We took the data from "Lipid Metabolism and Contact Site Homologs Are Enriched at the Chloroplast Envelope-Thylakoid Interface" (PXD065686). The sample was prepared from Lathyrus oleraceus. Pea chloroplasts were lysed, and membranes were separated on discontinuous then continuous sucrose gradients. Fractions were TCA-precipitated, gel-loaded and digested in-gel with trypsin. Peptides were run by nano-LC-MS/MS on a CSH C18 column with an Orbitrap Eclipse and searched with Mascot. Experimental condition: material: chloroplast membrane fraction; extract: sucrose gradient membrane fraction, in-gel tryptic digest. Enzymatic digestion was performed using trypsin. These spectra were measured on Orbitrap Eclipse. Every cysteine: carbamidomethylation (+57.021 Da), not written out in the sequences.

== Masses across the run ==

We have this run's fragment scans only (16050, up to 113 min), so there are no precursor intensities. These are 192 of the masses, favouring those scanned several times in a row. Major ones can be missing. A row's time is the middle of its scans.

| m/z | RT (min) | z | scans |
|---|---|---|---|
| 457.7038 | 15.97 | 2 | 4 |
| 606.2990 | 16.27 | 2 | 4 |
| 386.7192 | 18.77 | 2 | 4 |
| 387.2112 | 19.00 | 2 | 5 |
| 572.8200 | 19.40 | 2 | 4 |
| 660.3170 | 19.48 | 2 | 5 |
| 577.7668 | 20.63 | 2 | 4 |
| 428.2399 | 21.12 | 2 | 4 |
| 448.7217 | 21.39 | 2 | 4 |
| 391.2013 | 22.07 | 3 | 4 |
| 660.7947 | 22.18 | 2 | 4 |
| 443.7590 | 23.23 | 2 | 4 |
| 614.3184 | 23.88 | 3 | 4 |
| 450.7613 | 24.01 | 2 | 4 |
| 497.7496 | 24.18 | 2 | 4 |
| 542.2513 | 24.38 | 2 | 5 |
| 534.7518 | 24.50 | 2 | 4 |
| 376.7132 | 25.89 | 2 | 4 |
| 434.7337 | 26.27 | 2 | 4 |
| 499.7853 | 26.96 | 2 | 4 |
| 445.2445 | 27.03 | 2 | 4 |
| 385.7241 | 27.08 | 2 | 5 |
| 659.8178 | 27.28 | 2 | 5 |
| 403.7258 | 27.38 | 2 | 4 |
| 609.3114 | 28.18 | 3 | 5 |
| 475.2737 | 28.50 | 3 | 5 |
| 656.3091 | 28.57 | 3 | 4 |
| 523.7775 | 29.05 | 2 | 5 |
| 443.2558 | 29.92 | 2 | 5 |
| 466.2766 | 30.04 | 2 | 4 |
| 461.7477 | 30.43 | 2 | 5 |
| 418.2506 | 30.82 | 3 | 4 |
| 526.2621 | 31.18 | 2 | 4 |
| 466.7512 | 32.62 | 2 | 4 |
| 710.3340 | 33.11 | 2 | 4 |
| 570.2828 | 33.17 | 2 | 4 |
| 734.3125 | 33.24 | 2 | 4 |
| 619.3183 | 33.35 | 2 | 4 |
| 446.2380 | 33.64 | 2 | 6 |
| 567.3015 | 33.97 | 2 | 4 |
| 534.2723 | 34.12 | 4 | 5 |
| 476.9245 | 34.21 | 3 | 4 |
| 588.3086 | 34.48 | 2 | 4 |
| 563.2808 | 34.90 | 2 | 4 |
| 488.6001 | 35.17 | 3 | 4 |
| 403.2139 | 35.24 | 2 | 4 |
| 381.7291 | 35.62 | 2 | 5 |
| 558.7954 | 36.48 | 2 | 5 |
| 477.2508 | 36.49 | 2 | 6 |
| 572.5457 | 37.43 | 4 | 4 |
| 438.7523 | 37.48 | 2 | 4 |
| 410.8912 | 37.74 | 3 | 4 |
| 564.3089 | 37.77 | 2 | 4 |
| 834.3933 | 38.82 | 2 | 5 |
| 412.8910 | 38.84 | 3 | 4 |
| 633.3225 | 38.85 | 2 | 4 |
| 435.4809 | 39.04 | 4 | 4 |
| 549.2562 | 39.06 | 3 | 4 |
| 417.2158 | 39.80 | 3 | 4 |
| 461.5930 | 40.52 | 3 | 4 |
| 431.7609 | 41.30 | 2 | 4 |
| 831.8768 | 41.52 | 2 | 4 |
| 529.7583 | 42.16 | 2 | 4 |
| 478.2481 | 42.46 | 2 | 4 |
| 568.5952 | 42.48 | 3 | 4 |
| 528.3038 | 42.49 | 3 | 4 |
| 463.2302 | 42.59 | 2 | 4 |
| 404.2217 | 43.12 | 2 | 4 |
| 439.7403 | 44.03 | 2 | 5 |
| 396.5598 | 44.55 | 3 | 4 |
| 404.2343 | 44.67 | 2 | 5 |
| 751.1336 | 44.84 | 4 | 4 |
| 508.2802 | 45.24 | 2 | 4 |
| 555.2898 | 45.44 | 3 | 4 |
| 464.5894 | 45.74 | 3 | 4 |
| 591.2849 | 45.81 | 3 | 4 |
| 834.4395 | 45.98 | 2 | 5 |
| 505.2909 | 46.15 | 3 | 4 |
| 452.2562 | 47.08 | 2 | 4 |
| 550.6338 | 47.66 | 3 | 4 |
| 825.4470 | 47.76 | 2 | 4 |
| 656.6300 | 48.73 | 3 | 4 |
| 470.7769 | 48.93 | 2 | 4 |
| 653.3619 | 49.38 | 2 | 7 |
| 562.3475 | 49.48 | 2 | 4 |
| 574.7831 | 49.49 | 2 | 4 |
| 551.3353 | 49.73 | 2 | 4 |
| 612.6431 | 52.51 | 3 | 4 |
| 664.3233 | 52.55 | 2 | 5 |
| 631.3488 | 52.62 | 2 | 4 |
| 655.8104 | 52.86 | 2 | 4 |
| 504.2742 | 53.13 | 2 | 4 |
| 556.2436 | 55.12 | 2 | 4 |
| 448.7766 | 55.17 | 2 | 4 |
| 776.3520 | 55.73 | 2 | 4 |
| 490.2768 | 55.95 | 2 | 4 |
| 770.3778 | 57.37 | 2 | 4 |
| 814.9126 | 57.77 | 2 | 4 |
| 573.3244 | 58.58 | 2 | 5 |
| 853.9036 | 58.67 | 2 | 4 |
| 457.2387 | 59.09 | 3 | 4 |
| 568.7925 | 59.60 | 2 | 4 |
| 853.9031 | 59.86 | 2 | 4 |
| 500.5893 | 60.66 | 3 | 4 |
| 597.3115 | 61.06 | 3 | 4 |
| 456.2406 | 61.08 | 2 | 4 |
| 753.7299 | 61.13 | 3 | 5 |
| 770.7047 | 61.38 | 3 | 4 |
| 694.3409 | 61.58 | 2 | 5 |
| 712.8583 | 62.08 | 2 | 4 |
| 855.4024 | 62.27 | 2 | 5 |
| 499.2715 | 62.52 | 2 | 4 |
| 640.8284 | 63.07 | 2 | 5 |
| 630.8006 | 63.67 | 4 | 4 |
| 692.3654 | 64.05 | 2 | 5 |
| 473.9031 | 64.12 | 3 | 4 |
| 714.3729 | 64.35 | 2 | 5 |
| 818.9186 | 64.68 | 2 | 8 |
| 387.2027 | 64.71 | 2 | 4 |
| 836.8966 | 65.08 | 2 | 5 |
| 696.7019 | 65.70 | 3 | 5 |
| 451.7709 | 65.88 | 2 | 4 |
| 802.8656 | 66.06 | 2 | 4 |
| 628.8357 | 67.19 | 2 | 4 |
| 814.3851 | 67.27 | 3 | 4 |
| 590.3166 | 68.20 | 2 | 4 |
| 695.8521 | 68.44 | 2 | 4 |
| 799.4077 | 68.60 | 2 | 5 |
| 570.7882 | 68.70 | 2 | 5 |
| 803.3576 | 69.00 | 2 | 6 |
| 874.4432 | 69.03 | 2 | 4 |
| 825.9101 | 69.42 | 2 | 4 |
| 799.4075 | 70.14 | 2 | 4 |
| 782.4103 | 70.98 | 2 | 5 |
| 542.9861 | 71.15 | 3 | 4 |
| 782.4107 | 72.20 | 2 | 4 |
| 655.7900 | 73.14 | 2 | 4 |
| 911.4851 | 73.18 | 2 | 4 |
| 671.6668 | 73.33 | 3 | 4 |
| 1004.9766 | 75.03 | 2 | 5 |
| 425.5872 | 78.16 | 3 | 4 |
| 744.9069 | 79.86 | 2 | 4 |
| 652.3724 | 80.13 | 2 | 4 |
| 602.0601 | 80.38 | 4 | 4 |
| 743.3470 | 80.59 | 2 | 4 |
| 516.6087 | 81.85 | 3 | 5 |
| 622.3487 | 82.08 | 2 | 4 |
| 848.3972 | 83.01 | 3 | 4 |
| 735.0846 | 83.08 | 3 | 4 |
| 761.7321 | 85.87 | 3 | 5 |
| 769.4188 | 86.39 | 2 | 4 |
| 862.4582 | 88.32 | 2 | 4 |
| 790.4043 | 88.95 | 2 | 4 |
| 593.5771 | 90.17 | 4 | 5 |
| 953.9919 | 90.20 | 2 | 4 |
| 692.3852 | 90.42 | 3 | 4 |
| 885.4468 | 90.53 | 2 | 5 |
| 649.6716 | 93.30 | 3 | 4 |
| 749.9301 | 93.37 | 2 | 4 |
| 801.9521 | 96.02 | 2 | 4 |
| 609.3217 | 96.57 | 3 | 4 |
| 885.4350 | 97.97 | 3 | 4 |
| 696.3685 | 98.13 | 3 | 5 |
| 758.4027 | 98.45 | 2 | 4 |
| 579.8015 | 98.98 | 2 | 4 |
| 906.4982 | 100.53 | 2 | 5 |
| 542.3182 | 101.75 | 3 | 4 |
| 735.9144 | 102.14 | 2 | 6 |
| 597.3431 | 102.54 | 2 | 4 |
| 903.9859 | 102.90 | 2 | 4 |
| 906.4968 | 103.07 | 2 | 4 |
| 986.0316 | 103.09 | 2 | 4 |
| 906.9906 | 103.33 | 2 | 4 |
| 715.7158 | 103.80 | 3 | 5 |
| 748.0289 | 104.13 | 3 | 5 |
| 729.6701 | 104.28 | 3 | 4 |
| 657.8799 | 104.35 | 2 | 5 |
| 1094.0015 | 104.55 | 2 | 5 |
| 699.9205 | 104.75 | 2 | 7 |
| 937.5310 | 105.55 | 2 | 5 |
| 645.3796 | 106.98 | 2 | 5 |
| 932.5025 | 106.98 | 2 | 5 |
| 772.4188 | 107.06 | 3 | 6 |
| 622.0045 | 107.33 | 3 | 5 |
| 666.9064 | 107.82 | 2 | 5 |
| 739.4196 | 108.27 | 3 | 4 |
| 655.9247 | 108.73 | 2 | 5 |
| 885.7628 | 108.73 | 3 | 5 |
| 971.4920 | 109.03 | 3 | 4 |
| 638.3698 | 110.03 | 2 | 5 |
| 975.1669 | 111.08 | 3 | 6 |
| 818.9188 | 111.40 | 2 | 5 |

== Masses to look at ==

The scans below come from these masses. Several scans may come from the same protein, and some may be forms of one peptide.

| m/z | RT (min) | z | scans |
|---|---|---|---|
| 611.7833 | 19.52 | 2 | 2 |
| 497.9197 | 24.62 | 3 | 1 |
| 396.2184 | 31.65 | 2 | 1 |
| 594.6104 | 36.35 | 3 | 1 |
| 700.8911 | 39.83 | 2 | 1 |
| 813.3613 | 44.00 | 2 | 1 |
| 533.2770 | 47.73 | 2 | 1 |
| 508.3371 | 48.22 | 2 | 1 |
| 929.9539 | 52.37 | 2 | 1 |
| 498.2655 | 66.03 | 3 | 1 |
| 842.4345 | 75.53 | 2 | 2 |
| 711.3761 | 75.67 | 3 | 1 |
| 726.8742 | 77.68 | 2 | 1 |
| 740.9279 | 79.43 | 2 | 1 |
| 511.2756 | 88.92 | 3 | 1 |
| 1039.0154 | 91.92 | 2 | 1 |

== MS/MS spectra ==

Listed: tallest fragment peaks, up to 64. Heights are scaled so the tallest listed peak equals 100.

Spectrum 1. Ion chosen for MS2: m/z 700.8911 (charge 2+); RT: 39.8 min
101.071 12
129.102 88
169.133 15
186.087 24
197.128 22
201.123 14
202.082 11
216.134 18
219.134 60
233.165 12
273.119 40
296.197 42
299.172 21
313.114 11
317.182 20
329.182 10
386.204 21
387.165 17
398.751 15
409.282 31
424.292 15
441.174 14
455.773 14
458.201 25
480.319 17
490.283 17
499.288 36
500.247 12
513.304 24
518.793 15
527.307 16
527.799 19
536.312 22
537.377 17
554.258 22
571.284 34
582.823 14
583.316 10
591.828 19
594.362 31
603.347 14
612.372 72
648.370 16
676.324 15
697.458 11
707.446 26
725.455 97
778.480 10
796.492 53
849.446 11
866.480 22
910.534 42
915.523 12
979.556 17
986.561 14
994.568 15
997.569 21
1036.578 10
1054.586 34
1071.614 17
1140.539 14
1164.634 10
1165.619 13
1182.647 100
Sequence: TSKPVVIANSGQLS
P(correct): 0.99
Protein: Peptidyl-prolyl cis-trans isomerase (KIW84_074055, A0A9D4VQB0)
Matched peaks: 1182.647 -> b12 | 725.455 -> b7 | 612.372 -> b6 | 219.134 -> y2 | 796.492 -> b8 | 296.197 -> int PVV | 910.534 -> b9 | 273.119 -> int ANS | 499.288 -> b10++ | 1054.586 -> b11 | 594.362 -> b6-H2O | 409.282 -> int PVVI | 707.446 -> b7-H2O | 186.087 -> int AN | 513.304 -> b5 | 197.128 -> int PV | 997.569 -> b10 | 386.204 -> y4-H2O | 299.172 -> b3-H2O | 317.182 -> b3 | 591.828 -> b12++ | 527.799 -> b11++ | 216.134 -> int SK | 979.556 -> b10-H2O | 480.319 -> int PVVIA | 490.283 -> b10-H2O++ | 387.165 -> int NSGQ | 648.370 -> b13++ | 676.324 -> y7 | 398.751 -> b8++ | 424.292 -> int KPVV | 169.133 -> int PV-CO | 518.793 -> b11-H2O++ | 201.123 -> y2-H2O | 582.823 -> b12-H2O++ | 455.773 -> b9++ | 1165.619 -> b12-NH3 | 101.071 -> immonium Q | 697.458 -> a7 | 202.082 -> int NS | 583.316 -> b12-NH3++ | 1036.578 -> b11-H2O | 778.480 -> b8-H2O | 1164.634 -> b12-H2O | 329.182 -> y3-H2O

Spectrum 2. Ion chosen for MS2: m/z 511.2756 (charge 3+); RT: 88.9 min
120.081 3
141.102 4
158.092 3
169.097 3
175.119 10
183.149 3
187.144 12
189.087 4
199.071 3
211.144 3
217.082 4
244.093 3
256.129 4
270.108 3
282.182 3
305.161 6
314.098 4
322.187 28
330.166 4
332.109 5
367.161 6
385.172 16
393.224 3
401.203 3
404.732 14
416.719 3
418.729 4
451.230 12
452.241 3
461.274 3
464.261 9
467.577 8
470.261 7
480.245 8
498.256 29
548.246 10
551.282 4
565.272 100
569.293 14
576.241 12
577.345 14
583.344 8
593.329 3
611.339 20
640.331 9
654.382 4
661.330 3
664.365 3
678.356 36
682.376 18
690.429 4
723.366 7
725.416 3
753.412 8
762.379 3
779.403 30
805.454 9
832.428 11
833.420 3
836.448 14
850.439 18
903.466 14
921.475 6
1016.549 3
Sequence: LPASEIAATINEFR
P(correct): 0.99
Protein: K(+) efflux antiporter 2 (KIW84_045189, A0A9D4XHX9)
Matched peaks: 565.272 -> y4 | 678.356 -> y5 | 779.403 -> y6 | 498.256 -> b5 | 322.187 -> y2 | 611.339 -> b6 | 850.439 -> y7 | 682.376 -> b7 | 385.172 -> int PASE | 836.448 -> b9-H2O | 903.466 -> y8-H2O | 569.293 -> int PASEIA | 451.230 -> y3 | 832.428 -> y7-H2O | 548.246 -> y4-NH3 | 175.119 -> y1 | 753.412 -> b8 | 583.344 -> a6 | 480.245 -> b5-H2O | 470.261 -> a5 | 305.161 -> y2-NH3 | 921.475 -> y8 | 256.129 -> int PAS | 654.382 -> a7 | 330.166 -> int SEI | 141.102 -> int PA-CO | 183.149 -> a2 | 1016.549 -> y9-H2O | 120.081 -> immonium F | 169.097 -> int PA | 416.719 -> y7-H2O++ | 833.420 -> y7-NH3 | 211.144 -> b2 | 593.329 -> b6-H2O | 762.379 -> y6-NH3 | 452.241 -> y8-H2O++ | 664.365 -> b7-H2O | 244.093 -> int NE | 401.203 -> int ASEI | 725.416 -> a8 | 282.182 -> b3 | 158.092 -> y1-NH3
Further peaks fit a co-eluting peptide: DTDILAAFR/2 at m/z 511.27, with 217.082 -> b2 | 332.109 -> b3 | 393.224 -> y3 | 464.261 -> y4 | 577.345 -> y5 | 690.429 -> y6 | 805.454 -> y7

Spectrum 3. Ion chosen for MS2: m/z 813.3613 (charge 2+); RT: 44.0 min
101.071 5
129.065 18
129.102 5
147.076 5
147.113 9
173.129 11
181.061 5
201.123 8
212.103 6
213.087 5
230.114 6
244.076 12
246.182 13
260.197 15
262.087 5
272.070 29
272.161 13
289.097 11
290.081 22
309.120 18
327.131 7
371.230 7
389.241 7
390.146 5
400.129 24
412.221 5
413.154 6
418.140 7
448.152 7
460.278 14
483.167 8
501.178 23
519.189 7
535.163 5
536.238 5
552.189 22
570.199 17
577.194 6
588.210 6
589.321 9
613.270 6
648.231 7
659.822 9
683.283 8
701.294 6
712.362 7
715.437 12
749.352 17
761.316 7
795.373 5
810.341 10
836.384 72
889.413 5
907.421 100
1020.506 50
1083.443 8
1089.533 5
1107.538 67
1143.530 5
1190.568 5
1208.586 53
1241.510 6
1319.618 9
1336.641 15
Sequence: ECQTSLASCEAELK
P(correct): 0.99
Protein: K(+) efflux antiporter 2 (KIW84_045189, A0A9D4XHX9)
Matched peaks: 907.421 -> y8 | 836.384 -> y7 | 1107.538 -> y10 | 1208.586 -> y11 | 1020.506 -> y9 | 272.070 -> b2-H2O | 400.129 -> b3-H2O | 501.178 -> b4-H2O | 290.081 -> b2 | 749.352 -> y6 | 260.197 -> y2 | 1336.641 -> y12 | 460.278 -> y4 | 272.161 -> int SLA | 173.129 -> int SL-CO | 289.097 -> int CQ | 659.822 -> y12-H2O++ | 589.321 -> y5 | 1319.618 -> y12-NH3 | 147.113 -> y1 | 201.123 -> int SL | 519.189 -> b4 | 418.140 -> b3 | 371.230 -> y3-H2O | 448.152 -> int ASCE | 389.241 -> y3 | 701.294 -> b6-H2O | 230.114 -> int QT | 588.210 -> b5-H2O | 212.103 -> int QT-H2O | 889.413 -> y8-H2O | 101.071 -> immonium Q | 262.087 -> a2 | 1190.568 -> y11-H2O | 129.102 -> y1-H2O | 390.146 -> a3 | 1089.533 -> y10-H2O

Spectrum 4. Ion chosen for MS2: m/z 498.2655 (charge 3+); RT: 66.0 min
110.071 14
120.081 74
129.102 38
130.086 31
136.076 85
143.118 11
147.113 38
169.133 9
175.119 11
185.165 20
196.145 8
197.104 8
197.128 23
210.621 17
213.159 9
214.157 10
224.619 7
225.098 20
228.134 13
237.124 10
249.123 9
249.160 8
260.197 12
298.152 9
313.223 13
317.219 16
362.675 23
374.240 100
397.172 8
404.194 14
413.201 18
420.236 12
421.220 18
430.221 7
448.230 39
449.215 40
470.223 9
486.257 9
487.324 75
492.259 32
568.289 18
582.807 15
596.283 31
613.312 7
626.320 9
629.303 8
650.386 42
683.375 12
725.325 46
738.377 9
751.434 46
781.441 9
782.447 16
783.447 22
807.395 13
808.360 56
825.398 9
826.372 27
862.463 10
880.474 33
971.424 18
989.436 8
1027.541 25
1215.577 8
Sequence: QLSHFETYLGGIK
P(correct): 0.99
Protein: Small ribosomal subunit protein uS2c (rps2, P08241)
Matched peaks: 374.240 -> y4 | 136.076 -> immonium Y | 487.324 -> y5 | 120.081 -> immonium F | 751.434 -> y7 | 725.325 -> b6-NH3 | 650.386 -> y6 | 449.215 -> b4-NH3 | 448.230 -> b4-H2O | 129.102 -> y1-H2O | 147.113 -> y1 | 880.474 -> y8 | 492.259 -> precursor-H2O+++ | 596.283 -> b5-NH3 | 130.086 -> y1-NH3 | 826.372 -> b7-NH3 | 1027.541 -> y9 | 362.675 -> b6-H2O++ | 225.098 -> int SH | 413.201 -> b7-H2O++ | 317.219 -> y3 | 582.807 -> y10++ | 110.071 -> immonium H | 228.134 -> int LGG | 260.197 -> y2 | 214.157 -> a2 | 862.463 -> y8-H2O | 298.152 -> b5-H2O++ | 626.320 -> y11++ | 197.104 -> int SH-CO | 1215.577 -> b11-H2O | 989.436 -> b8-NH3 | 224.619 -> b4-H2O++ | 613.312 -> b5

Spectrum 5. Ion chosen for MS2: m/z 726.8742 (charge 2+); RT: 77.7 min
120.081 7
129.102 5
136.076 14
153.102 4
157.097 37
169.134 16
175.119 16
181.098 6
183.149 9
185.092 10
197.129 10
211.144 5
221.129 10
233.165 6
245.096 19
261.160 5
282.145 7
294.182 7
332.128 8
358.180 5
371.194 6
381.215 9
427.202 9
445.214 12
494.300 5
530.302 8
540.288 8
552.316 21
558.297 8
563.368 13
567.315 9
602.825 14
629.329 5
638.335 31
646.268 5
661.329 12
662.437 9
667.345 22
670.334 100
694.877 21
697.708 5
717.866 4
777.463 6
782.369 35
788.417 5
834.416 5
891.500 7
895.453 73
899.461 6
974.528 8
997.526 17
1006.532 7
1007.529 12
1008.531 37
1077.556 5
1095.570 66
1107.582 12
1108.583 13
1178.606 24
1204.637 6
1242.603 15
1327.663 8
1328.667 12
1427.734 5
Sequence: LPM[Oxidation]SIIDDYTIR
P(correct): 0.99
Protein: 4Fe-4S ferredoxin-type domain-containing protein (KIW84_030702, A0A9D4XNU4)
Matched peaks: 670.334 -> y11++ | 895.453 -> y7 | 1095.570 -> y9 | 1008.531 -> y8 | 782.369 -> y6 | 638.335 -> y11-CH4SO++ | 1178.606 -> y10-CH4SO | 667.345 -> y5 | 694.877 -> precursor-CH4SO++ | 552.316 -> y4 | 245.096 -> int PM[Oxidation] | 175.119 -> y1 | 1242.603 -> y10 | 136.076 -> immonium Y | 445.214 -> b4 | 661.329 -> y11-H2O++ | 183.149 -> a2 | 427.202 -> b4-H2O | 558.297 -> b5 | 540.288 -> b5-H2O | 332.128 -> int PM[Oxidation]S | 530.302 -> a5 | 294.182 -> b3-CH4SO | 1077.556 -> y9-H2O | 211.144 -> b2 | 358.180 -> b3 | 717.866 -> precursor-H2O++
Further peaks fit a co-eluting peptide: SPPVLQEVGYTDNDVFIKR/3 at m/z 726.38, with 185.092 -> b2 | 282.145 -> b3 | 381.215 -> b4 | 494.300 -> b5 | 563.368 -> y4 | 662.437 -> y5 | 777.463 -> y6 | 1006.532 -> y8 | 1107.582 -> y9 | 1327.663 -> y11

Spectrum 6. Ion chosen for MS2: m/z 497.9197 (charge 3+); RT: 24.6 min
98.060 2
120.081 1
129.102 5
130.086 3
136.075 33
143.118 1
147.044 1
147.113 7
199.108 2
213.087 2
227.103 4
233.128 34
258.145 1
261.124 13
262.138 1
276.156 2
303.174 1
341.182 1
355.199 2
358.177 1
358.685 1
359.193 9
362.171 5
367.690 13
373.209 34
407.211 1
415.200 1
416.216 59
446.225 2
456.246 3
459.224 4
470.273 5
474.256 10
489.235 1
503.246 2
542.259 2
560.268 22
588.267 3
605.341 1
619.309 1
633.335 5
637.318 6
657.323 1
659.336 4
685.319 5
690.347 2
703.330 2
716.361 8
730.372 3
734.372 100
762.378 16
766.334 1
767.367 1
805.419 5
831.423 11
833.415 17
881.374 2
Sequence: IRAEYEAVGGSPDK
P(correct): 0.99
Protein: L-ascorbate peroxidase (KIW84_052616, A0A9D4WQH1)
Matched peaks: 136.075 -> immonium Y | 560.268 -> y6 | 833.415 -> b7 | 762.378 -> b6 | 359.193 -> y3 | 147.113 -> y1 | 633.335 -> b5 | 805.419 -> a7 | 129.102 -> y1-H2O | 470.273 -> b4 | 659.336 -> y7 | 130.086 -> y1-NH3 | 730.372 -> y8 | 503.246 -> y5 | 542.259 -> y6-H2O | 446.225 -> y4 | 341.182 -> y3-H2O | 262.138 -> y2 | 605.341 -> a5
Further peaks fit a co-eluting peptide: YPPYTPEK/2 at m/z 497.75, with 261.124 -> b2 | 276.156 -> y2 | 358.177 -> b3 | 373.209 -> y3 | 474.256 -> y4 | 637.318 -> y5 | 734.372 -> y6 | 831.423 -> y7

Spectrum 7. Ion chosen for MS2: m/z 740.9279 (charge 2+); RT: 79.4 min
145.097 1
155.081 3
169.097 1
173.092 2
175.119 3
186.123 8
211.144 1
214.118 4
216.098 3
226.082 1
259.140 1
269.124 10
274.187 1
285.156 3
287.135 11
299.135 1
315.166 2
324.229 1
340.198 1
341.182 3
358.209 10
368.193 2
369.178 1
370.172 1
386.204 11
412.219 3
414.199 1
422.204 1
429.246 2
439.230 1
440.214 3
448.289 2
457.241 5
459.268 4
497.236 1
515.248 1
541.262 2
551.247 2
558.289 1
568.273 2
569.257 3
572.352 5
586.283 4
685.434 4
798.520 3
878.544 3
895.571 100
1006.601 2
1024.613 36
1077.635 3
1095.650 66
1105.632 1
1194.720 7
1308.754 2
Sequence: ATNVAEPLLLNAVR
P(correct): 0.99
Protein: Uroporphyrinogen decarboxylase (KIW84_053866, A0A9D4WWA2)
Matched peaks: 895.571 -> y8 | 1095.650 -> y10 | 1024.613 -> y9 | 287.135 -> b3 | 386.204 -> b4 | 269.124 -> b3-H2O | 358.209 -> a4 | 186.123 -> int NV-CO | 1194.720 -> y11 | 572.352 -> y5 | 457.241 -> b5 | 685.434 -> y6 | 214.118 -> int NV | 586.283 -> b6 | 459.268 -> y4 | 878.544 -> y8-NH3 | 798.520 -> y7 | 216.098 -> int TN | 285.156 -> int NVA | 440.214 -> b5-NH3 | 1077.635 -> y10-H2O | 155.081 -> b2-H2O | 175.119 -> y1 | 569.257 -> b6-NH3 | 448.289 -> y8++ | 568.273 -> b6-H2O | 1006.601 -> y9-H2O | 1308.754 -> y12 | 173.092 -> b2 | 315.166 -> int TNV | 429.246 -> a5 | 368.193 -> b4-H2O | 145.097 -> a2 | 414.199 -> int NVAE | 369.178 -> b4-NH3 | 558.289 -> a6 | 439.230 -> b5-H2O | 324.229 -> int PLL | 259.140 -> a3 | 274.187 -> y2 | 211.144 -> int PL

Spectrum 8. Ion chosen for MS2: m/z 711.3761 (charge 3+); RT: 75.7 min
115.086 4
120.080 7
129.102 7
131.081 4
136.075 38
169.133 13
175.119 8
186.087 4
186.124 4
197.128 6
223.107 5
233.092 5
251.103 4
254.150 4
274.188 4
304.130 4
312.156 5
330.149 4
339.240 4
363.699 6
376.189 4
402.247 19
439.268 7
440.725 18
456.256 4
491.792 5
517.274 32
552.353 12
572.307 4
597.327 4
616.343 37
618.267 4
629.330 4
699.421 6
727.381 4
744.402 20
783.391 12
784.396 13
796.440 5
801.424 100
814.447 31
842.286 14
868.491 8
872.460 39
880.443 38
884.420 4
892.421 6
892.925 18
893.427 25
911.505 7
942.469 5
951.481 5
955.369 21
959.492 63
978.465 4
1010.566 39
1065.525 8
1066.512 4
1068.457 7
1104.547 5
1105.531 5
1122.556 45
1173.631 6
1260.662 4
Sequence: GKGPVIFDPVYSAGQVDQVR
P(correct): 0.99
Protein: Uroporphyrinogen decarboxylase (KIW84_053866, A0A9D4WWA2)
Matched peaks: 801.424 -> y7 | 959.492 -> y9 | 1122.556 -> y10 | 1010.566 -> b10 | 872.460 -> y8 | 136.075 -> immonium Y | 616.343 -> y5 | 517.274 -> y4 | 814.447 -> b8 | 744.402 -> y6 | 402.247 -> y3 | 169.133 -> int PV-CO | 784.396 -> y7-NH3 | 552.353 -> b6 | 175.119 -> y1 | 911.505 -> b9 | 120.080 -> immonium F | 439.268 -> b5 | 1173.631 -> b11 | 699.421 -> b7 | 197.128 -> int PV | 363.699 -> y6-H2O++ | 223.107 -> int YS-CO | 796.440 -> b8-H2O | 1104.547 -> y10-H2O | 942.469 -> y9-NH3 | 1105.531 -> y10-NH3 | 312.156 -> int DPV | 233.092 -> int YS-H2O | 251.103 -> int YS | 376.189 -> int IFD | 254.150 -> int GPV | 186.087 -> int GQ | 727.381 -> y6-NH3 | 274.188 -> y2 | 456.256 -> b9++ | 572.307 -> int PVIFD | 186.124 -> b2 | 1260.662 -> b12

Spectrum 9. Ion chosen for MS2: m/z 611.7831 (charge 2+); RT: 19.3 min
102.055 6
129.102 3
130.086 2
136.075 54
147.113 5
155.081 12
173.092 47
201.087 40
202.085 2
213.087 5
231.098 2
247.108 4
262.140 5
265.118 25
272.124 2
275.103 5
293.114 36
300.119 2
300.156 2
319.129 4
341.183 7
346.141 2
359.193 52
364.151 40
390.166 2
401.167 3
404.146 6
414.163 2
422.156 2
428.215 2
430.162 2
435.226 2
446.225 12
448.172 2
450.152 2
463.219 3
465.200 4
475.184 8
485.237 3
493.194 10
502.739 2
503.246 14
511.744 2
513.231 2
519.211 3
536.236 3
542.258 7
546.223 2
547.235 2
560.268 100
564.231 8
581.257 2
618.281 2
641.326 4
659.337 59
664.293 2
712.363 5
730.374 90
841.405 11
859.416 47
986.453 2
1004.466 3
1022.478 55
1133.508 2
Against scan 6, this peptide measures about 269.19 Da lighter. The peaks in common include scan 6's y1, y2, y3, y4, y5, y6, y7 and y8. Moved by the same mass: scan 6's b4 to 201.087 (b2 here), b5 to 364.151 (b3 here), b6 to 493.194 (b4 here), b7 to 564.231 (b5 here).
Sequence: AEYEAVGGSPDK
P(correct): 0.99
Protein: L-ascorbate peroxidase (KIW84_052616, A0A9D4WQH1)
Matched peaks: 560.268 -> y6 | 730.374 -> y8 | 659.337 -> y7 | 1022.478 -> y10 | 136.075 -> immonium Y | 359.193 -> y3 | 859.416 -> y9 | 173.092 -> a2 | 364.151 -> b3 | 201.087 -> b2 | 293.114 -> int EY | 265.118 -> int EY-CO | 503.246 -> y5 | 446.225 -> y4 | 841.405 -> y9-H2O | 493.194 -> b4 | 564.231 -> b5 | 475.184 -> b4-H2O | 341.183 -> y3-H2O | 542.258 -> y6-H2O | 404.146 -> int EYE-H2O | 102.055 -> immonium E | 262.140 -> y2 | 147.113 -> y1 | 275.103 -> int EY-H2O | 712.363 -> y8-H2O | 213.087 -> int PD | 641.326 -> y7-H2O | 465.200 -> a4 | 1004.466 -> y10-H2O | 485.237 -> y5-H2O | 536.236 -> a5 | 463.219 -> int YEAV | 129.102 -> y1-H2O | 428.215 -> y4-H2O | 511.744 -> y10++ | 346.141 -> b3-H2O | 130.086 -> y1-NH3 | 422.156 -> int EYE | 272.124 -> y6-NH3++ | 300.156 -> int EAV | 502.739 -> y10-H2O++ | 546.223 -> b5-H2O | 1133.508 -> y11-H2O | 300.119 -> int SPD

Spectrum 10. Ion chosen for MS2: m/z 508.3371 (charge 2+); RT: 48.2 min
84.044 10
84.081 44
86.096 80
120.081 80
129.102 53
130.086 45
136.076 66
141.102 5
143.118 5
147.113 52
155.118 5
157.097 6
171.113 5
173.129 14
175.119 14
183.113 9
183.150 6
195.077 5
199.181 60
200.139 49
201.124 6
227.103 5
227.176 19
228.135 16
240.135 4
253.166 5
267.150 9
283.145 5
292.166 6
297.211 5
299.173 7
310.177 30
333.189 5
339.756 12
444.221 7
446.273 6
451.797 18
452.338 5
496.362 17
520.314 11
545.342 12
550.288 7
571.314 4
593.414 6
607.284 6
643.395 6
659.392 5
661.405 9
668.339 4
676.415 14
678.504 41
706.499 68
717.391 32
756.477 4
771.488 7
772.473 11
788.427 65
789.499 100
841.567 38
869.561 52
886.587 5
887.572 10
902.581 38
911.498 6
Sequence: LLLRPIYK
P(correct): 0.99
Protein: K(+) efflux antiporter 2 (KIW84_045189, A0A9D4XHX9)
Matched peaks: 789.499 -> y6 | 86.096 -> immonium L/I | 706.499 -> b6 | 136.076 -> immonium Y | 199.181 -> a2 | 129.102 -> y1-H2O | 147.113 -> y1 | 869.561 -> b7 | 130.086 -> y1-NH3 | 84.081 -> immonium K-NH3 | 678.504 -> a6 | 902.581 -> y7 | 841.567 -> a7 | 310.177 -> y2 | 227.176 -> b2 | 451.797 -> y7++ | 496.362 -> b4 | 676.415 -> y5 | 772.473 -> y6-NH3 | 520.314 -> y4 | 292.166 -> y2-H2O | 593.414 -> b5 | 297.211 -> b5++ | 659.392 -> y5-NH3

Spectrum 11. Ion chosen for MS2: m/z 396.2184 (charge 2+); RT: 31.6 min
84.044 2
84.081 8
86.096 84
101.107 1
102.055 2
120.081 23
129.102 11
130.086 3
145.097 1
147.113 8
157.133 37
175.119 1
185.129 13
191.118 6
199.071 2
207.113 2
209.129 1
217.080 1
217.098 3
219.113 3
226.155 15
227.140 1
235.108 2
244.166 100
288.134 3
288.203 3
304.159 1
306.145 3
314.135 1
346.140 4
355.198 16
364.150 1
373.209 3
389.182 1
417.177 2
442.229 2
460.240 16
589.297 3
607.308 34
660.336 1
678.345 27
Sequence: LAFSEPK
P(correct): 0.99
Protein: Uroporphyrinogen decarboxylase (KIW84_053866, A0A9D4WWA2)
Matched peaks: 244.166 -> y2 | 86.096 -> immonium L/I | 157.133 -> a2 | 607.308 -> y5 | 678.345 -> y6 | 120.081 -> immonium F | 460.240 -> y4 | 355.198 -> y3-H2O | 226.155 -> y2-H2O | 185.129 -> b2 | 129.102 -> y1-H2O | 147.113 -> y1 | 84.081 -> immonium K-NH3 | 191.118 -> int AF-CO | 346.140 -> int FSE-H2O | 130.086 -> y1-NH3 | 217.098 -> int FS-H2O | 288.134 -> int AFS-H2O | 306.145 -> int AFS | 219.113 -> int AF | 373.209 -> y3 | 589.297 -> y5-H2O | 207.113 -> int FS-CO | 84.044 -> immonium E-H2O | 235.108 -> int FS | 102.055 -> immonium E | 442.229 -> y4-H2O | 304.159 -> y5++ | 314.135 -> int SEP | 227.140 -> y2-NH3 | 660.336 -> y6-H2O | 364.150 -> int FSE | 101.107 -> immonium K

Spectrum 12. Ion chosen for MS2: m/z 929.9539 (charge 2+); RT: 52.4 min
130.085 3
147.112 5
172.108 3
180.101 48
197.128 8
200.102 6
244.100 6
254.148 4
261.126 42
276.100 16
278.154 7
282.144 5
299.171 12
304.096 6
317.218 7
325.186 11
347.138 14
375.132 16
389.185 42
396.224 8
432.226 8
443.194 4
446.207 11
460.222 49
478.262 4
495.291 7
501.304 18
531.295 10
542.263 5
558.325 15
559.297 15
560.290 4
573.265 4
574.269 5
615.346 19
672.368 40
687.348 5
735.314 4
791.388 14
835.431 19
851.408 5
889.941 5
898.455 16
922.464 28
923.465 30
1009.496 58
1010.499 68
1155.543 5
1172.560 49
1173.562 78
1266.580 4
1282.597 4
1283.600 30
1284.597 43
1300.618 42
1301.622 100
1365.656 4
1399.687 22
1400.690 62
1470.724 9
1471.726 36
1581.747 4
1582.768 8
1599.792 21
Sequence: LM[Oxidation]QAVQYSSYGGGPSGLK
P(correct): 0.99
Protein: Enoyl reductase (ER) domain-containing protein (KIW84_074707, A0A9D5A093)
Matched peaks: 1010.499 -> y11 isotope | 1009.496 -> y11 | 460.222 -> b4 | 1172.560 -> y12 | 1284.597 -> y13-NH3 isotope | 389.185 -> b3 | 261.126 -> b2 | 1300.618 -> y13 | 672.368 -> y8 | 1283.600 -> y13-NH3 | 923.465 -> y10 isotope | 922.464 -> y10 | 1399.687 -> y14 | 835.431 -> y9 | 615.346 -> y7 | 501.304 -> y5 | 276.100 -> int M[Oxidation]Q | 558.325 -> y6 | 347.138 -> int M[Oxidation]QA | 791.388 -> y16-NH3++ | 299.171 -> int QAV | 325.186 -> b3-CH4SO | 446.207 -> int M[Oxidation]QAV | 1470.724 -> y15 | 197.128 -> b2-CH4SO | 396.224 -> b4-CH4SO | 432.226 -> a4 | 495.291 -> b5-CH4SO | 317.218 -> y3 | 200.102 -> int QA | 542.263 -> b5-NH3 | 147.112 -> y1 | 687.348 -> b6 | 443.194 -> b4-NH3 | 1581.747 -> y16-NH3 | 1282.597 -> y13-H2O | 172.108 -> int QA-CO | 130.085 -> y1-NH3

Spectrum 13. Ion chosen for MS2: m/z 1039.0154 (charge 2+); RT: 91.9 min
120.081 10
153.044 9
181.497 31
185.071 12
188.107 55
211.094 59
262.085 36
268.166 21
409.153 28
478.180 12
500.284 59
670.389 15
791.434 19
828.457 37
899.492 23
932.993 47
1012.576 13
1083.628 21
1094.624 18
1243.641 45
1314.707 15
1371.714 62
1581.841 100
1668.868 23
Sequence: M[Oxidation]NFSPLGACALAGTGLPIDR
P(correct): 0.99
Protein: argininosuccinate lyase (KIW84_051596, A0A9D5AG87)
Matched peaks: 1581.841 -> y16 | 1371.714 -> y14 | 500.284 -> y4 | 1243.641 -> y12 | 828.457 -> y8 | 262.085 -> b2 | 409.153 -> b3 | 899.492 -> y9 | 1668.868 -> y17 | 268.166 -> int PLG | 1083.628 -> y11 | 791.434 -> y16++ | 670.389 -> y6 | 1012.576 -> y10 | 478.180 -> b4-H2O | 120.081 -> immonium F

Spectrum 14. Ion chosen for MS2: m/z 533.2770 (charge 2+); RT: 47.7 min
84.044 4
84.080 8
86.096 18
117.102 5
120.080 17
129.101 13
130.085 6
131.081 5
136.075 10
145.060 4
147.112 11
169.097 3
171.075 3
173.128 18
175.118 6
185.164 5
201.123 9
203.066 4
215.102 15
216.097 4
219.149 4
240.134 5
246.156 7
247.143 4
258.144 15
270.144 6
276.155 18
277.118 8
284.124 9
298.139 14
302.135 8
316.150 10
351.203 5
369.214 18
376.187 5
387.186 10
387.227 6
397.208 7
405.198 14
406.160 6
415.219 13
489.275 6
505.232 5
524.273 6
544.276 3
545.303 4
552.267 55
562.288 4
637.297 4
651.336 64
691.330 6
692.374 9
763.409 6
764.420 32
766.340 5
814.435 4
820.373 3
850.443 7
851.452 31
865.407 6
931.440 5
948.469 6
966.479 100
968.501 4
Sequence: VN[Deamidated]SIVFEEK
P(correct): 0.99
Protein: K(+) efflux antiporter 2 (KIW84_045189, A0A9D4XHX9)
Matched peaks: 966.479 -> y8 | 651.336 -> y5 | 552.267 -> y4 | 764.420 -> y6 | 851.452 -> y7 | 173.128 -> int SI-CO | 276.155 -> y2 | 86.096 -> immonium L/I | 120.080 -> immonium F | 215.102 -> b2 | 258.144 -> y2-H2O | 405.198 -> y3 | 298.139 -> int N[Deamidated]SI-H2O | 129.101 -> y1-H2O | 415.219 -> b4 | 147.112 -> y1 | 316.150 -> int N[Deamidated]SI | 387.186 -> y3-H2O | 201.123 -> int SI | 284.124 -> b3-H2O | 84.080 -> immonium K-NH3 | 302.135 -> b3 | 277.118 -> int FE | 397.208 -> b4-H2O | 406.160 -> int FEE | 130.085 -> y1-NH3 | 948.469 -> y8-H2O | 387.227 -> a4 | 524.273 -> precursor-H2O++ | 376.187 -> int VFE | 505.232 -> int VFEE | 84.044 -> immonium E-H2O | 247.143 -> int VF | 219.149 -> int VF-CO | 203.066 -> int N[Deamidated]S

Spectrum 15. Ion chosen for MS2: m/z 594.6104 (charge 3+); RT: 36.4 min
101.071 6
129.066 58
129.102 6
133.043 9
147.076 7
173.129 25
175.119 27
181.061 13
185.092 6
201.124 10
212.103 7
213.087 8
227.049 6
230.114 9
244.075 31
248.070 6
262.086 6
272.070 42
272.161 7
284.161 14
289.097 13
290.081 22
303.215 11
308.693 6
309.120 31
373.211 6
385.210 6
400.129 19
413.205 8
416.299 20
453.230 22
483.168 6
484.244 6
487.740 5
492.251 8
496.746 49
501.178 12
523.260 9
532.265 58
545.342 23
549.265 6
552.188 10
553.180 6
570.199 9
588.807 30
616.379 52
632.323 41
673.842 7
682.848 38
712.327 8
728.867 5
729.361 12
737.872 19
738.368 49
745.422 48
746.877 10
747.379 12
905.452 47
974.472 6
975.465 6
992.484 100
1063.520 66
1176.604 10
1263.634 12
Compared with scan 3, this peptide measures about 156.10 Da heavier. Shared peaks include that scan's b2. Moved by the same mass: scan 3's y1 to 303.215 (y2 here), y2 to 416.299 (y3 here), y3 to 545.342 (y4 here), y4 to 616.379 (y5 here), y5 to 745.422 (y6 here).
Sequence: ECQTSLASCEAELKR
P(correct): 0.99
Protein: K(+) efflux antiporter 2 (KIW84_045189, A0A9D4XHX9)
Matched peaks: 992.484 -> y8 | 1063.520 -> y9 | 532.265 -> y9++ | 616.379 -> y5 | 496.746 -> y8++ | 738.368 -> y13-NH3++ | 745.422 -> y6 | 905.452 -> y7 | 272.070 -> b2-H2O | 632.323 -> y11++ | 682.848 -> y12++ | 588.807 -> y10++ | 175.119 -> y1 | 173.129 -> int SL-CO | 545.342 -> y4 | 290.081 -> b2 | 453.230 -> y7++ | 416.299 -> y3 | 400.129 -> b3-H2O | 737.872 -> y13-H2O++ | 289.097 -> int CQ | 747.379 -> y13++ isotope | 501.178 -> b4-H2O | 1263.634 -> y11 | 303.215 -> y2 | 1176.604 -> y10 | 201.124 -> int SL | 746.877 -> y13++ | 133.043 -> immonium C(cam) | 523.260 -> y9-H2O++ | 230.114 -> int QT | 272.161 -> int SLA | 212.103 -> int QT-H2O | 673.842 -> y12-H2O++ | 373.211 -> y6++ | 262.086 -> a2 | 308.693 -> y5++ | 101.071 -> immonium Q | 248.070 -> int SC | 974.472 -> y8-H2O | 975.465 -> y8-NH3 | 487.740 -> y8-H2O++

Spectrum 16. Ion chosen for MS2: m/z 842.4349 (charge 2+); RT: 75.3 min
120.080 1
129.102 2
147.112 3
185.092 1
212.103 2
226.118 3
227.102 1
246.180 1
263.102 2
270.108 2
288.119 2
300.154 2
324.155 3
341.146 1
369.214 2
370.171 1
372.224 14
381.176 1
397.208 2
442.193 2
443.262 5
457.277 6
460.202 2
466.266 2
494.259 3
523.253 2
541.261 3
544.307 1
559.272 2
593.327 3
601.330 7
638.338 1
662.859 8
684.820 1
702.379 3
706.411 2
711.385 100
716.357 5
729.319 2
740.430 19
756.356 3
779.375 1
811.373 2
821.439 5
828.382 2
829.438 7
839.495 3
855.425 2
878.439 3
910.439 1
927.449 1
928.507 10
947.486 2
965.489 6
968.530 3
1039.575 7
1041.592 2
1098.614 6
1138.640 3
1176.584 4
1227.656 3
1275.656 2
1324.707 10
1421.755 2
Sequence: FDPPEGIVIDGSPNVK
P(correct): 0.99
Protein: L-ascorbate peroxidase (KIW84_052616, A0A9D4WQH1)
Matched peaks: 711.385 -> y14++ | 928.507 -> y9 | 1324.707 -> y13 | 662.859 -> y13++ | 829.438 -> y8 | 601.330 -> y6 | 457.277 -> y4 | 1098.614 -> y11 | 716.357 -> y7 | 494.259 -> int PPEGI | 593.327 -> int PPEGIV | 324.155 -> int PPE | 756.356 -> b7 | 702.379 -> y14-H2O++ | 1227.656 -> y12 | 147.112 -> y1 | 212.103 -> int PN | 129.102 -> y1-H2O | 263.102 -> b2 | 1041.592 -> y10 | 855.425 -> b8 | 397.208 -> int PEGI | 1421.755 -> y14 | 300.154 -> int EGI | 381.176 -> int PPEG | 185.092 -> int SP | 246.180 -> y2 | 227.102 -> int PE | 120.080 -> immonium F | 544.307 -> y5
Further peaks fit a co-eluting peptide: ADTATVSNTGPSANVVAEVPSIAPQK/3 at m/z 842.10, with 288.119 -> b3 | 372.224 -> y3 | 443.262 -> y4 | 460.202 -> b5 | 559.272 -> b6 | 740.430 -> y7 | 839.495 -> y8 | 1039.575 -> y10 | 1138.640 -> y11

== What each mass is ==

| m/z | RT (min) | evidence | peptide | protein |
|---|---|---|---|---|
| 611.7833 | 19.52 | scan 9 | AEYEAVGGSPDK | L-ascorbate peroxidase (A0A9D4WQH1) |
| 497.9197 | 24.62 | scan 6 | IRAEYEAVGGSPDK | L-ascorbate peroxidase (A0A9D4WQH1) |
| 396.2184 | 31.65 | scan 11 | LAFSEPK | Uroporphyrinogen decarboxylase (A0A9D4WWA2) |
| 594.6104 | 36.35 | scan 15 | ECQTSLASCEAELKR | K(+) efflux antiporter 2 (A0A9D4XHX9) |
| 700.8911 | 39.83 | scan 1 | TSKPVVIANSGQLS | Peptidyl-prolyl cis-trans isomerase (A0A9D4VQB0) |
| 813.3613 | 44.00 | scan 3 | ECQTSLASCEAELK | K(+) efflux antiporter 2 (A0A9D4XHX9) |
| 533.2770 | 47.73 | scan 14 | VN[Deamidated]SIVFEEK | K(+) efflux antiporter 2 (A0A9D4XHX9) |
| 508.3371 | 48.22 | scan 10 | LLLRPIYK | K(+) efflux antiporter 2 (A0A9D4XHX9) |
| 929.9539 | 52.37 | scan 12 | LM[Oxidation]QAVQYSSYGGGPSGLK | Enoyl reductase (ER) domain-containing protein (A0A9D5A093) |
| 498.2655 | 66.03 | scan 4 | QLSHFETYLGGIK | rps2 |
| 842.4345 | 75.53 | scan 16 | FDPPEGIVIDGSPNVK | L-ascorbate peroxidase (A0A9D4WQH1) |
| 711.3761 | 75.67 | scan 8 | GKGPVIFDPVYSAGQVDQVR | Uroporphyrinogen decarboxylase (A0A9D4WWA2) |
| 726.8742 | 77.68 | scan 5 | LPM[Oxidation]SIIDDYTIR | 4Fe-4S ferredoxin-type domain-containing protein (A0A9D4XNU4) |
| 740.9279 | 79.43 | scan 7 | ATNVAEPLLLNAVR | Uroporphyrinogen decarboxylase (A0A9D4WWA2) |
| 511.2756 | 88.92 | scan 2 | LPASEIAATINEFR | K(+) efflux antiporter 2 (A0A9D4XHX9) |
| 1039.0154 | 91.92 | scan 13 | M[Oxidation]NFSPLGACALAGTGLPIDR | argininosuccinate lyase (A0A9D5AG87) |

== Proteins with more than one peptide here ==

- Scans 2, 3, 10, 14 and 15: 5 peptides of K(+) efflux antiporter 2 (KIW84_045189, A0A9D4XHX9). These scans cover residues 142-150, 252-266, 778-785 and 1117-1130 of its 1171 residues.
- Scans 6, 9 and 16: 3 peptides of L-ascorbate peroxidase (KIW84_052616, A0A9D4WQH1). These scans cover residues 364-379 and 403-416 of its 442 residues.
- Scans 7, 8 and 11: 3 peptides of Uroporphyrinogen decarboxylase (KIW84_053866, A0A9D4WWA2). These scans cover residues 39-52, 132-151 and 208-214 of its 385 residues.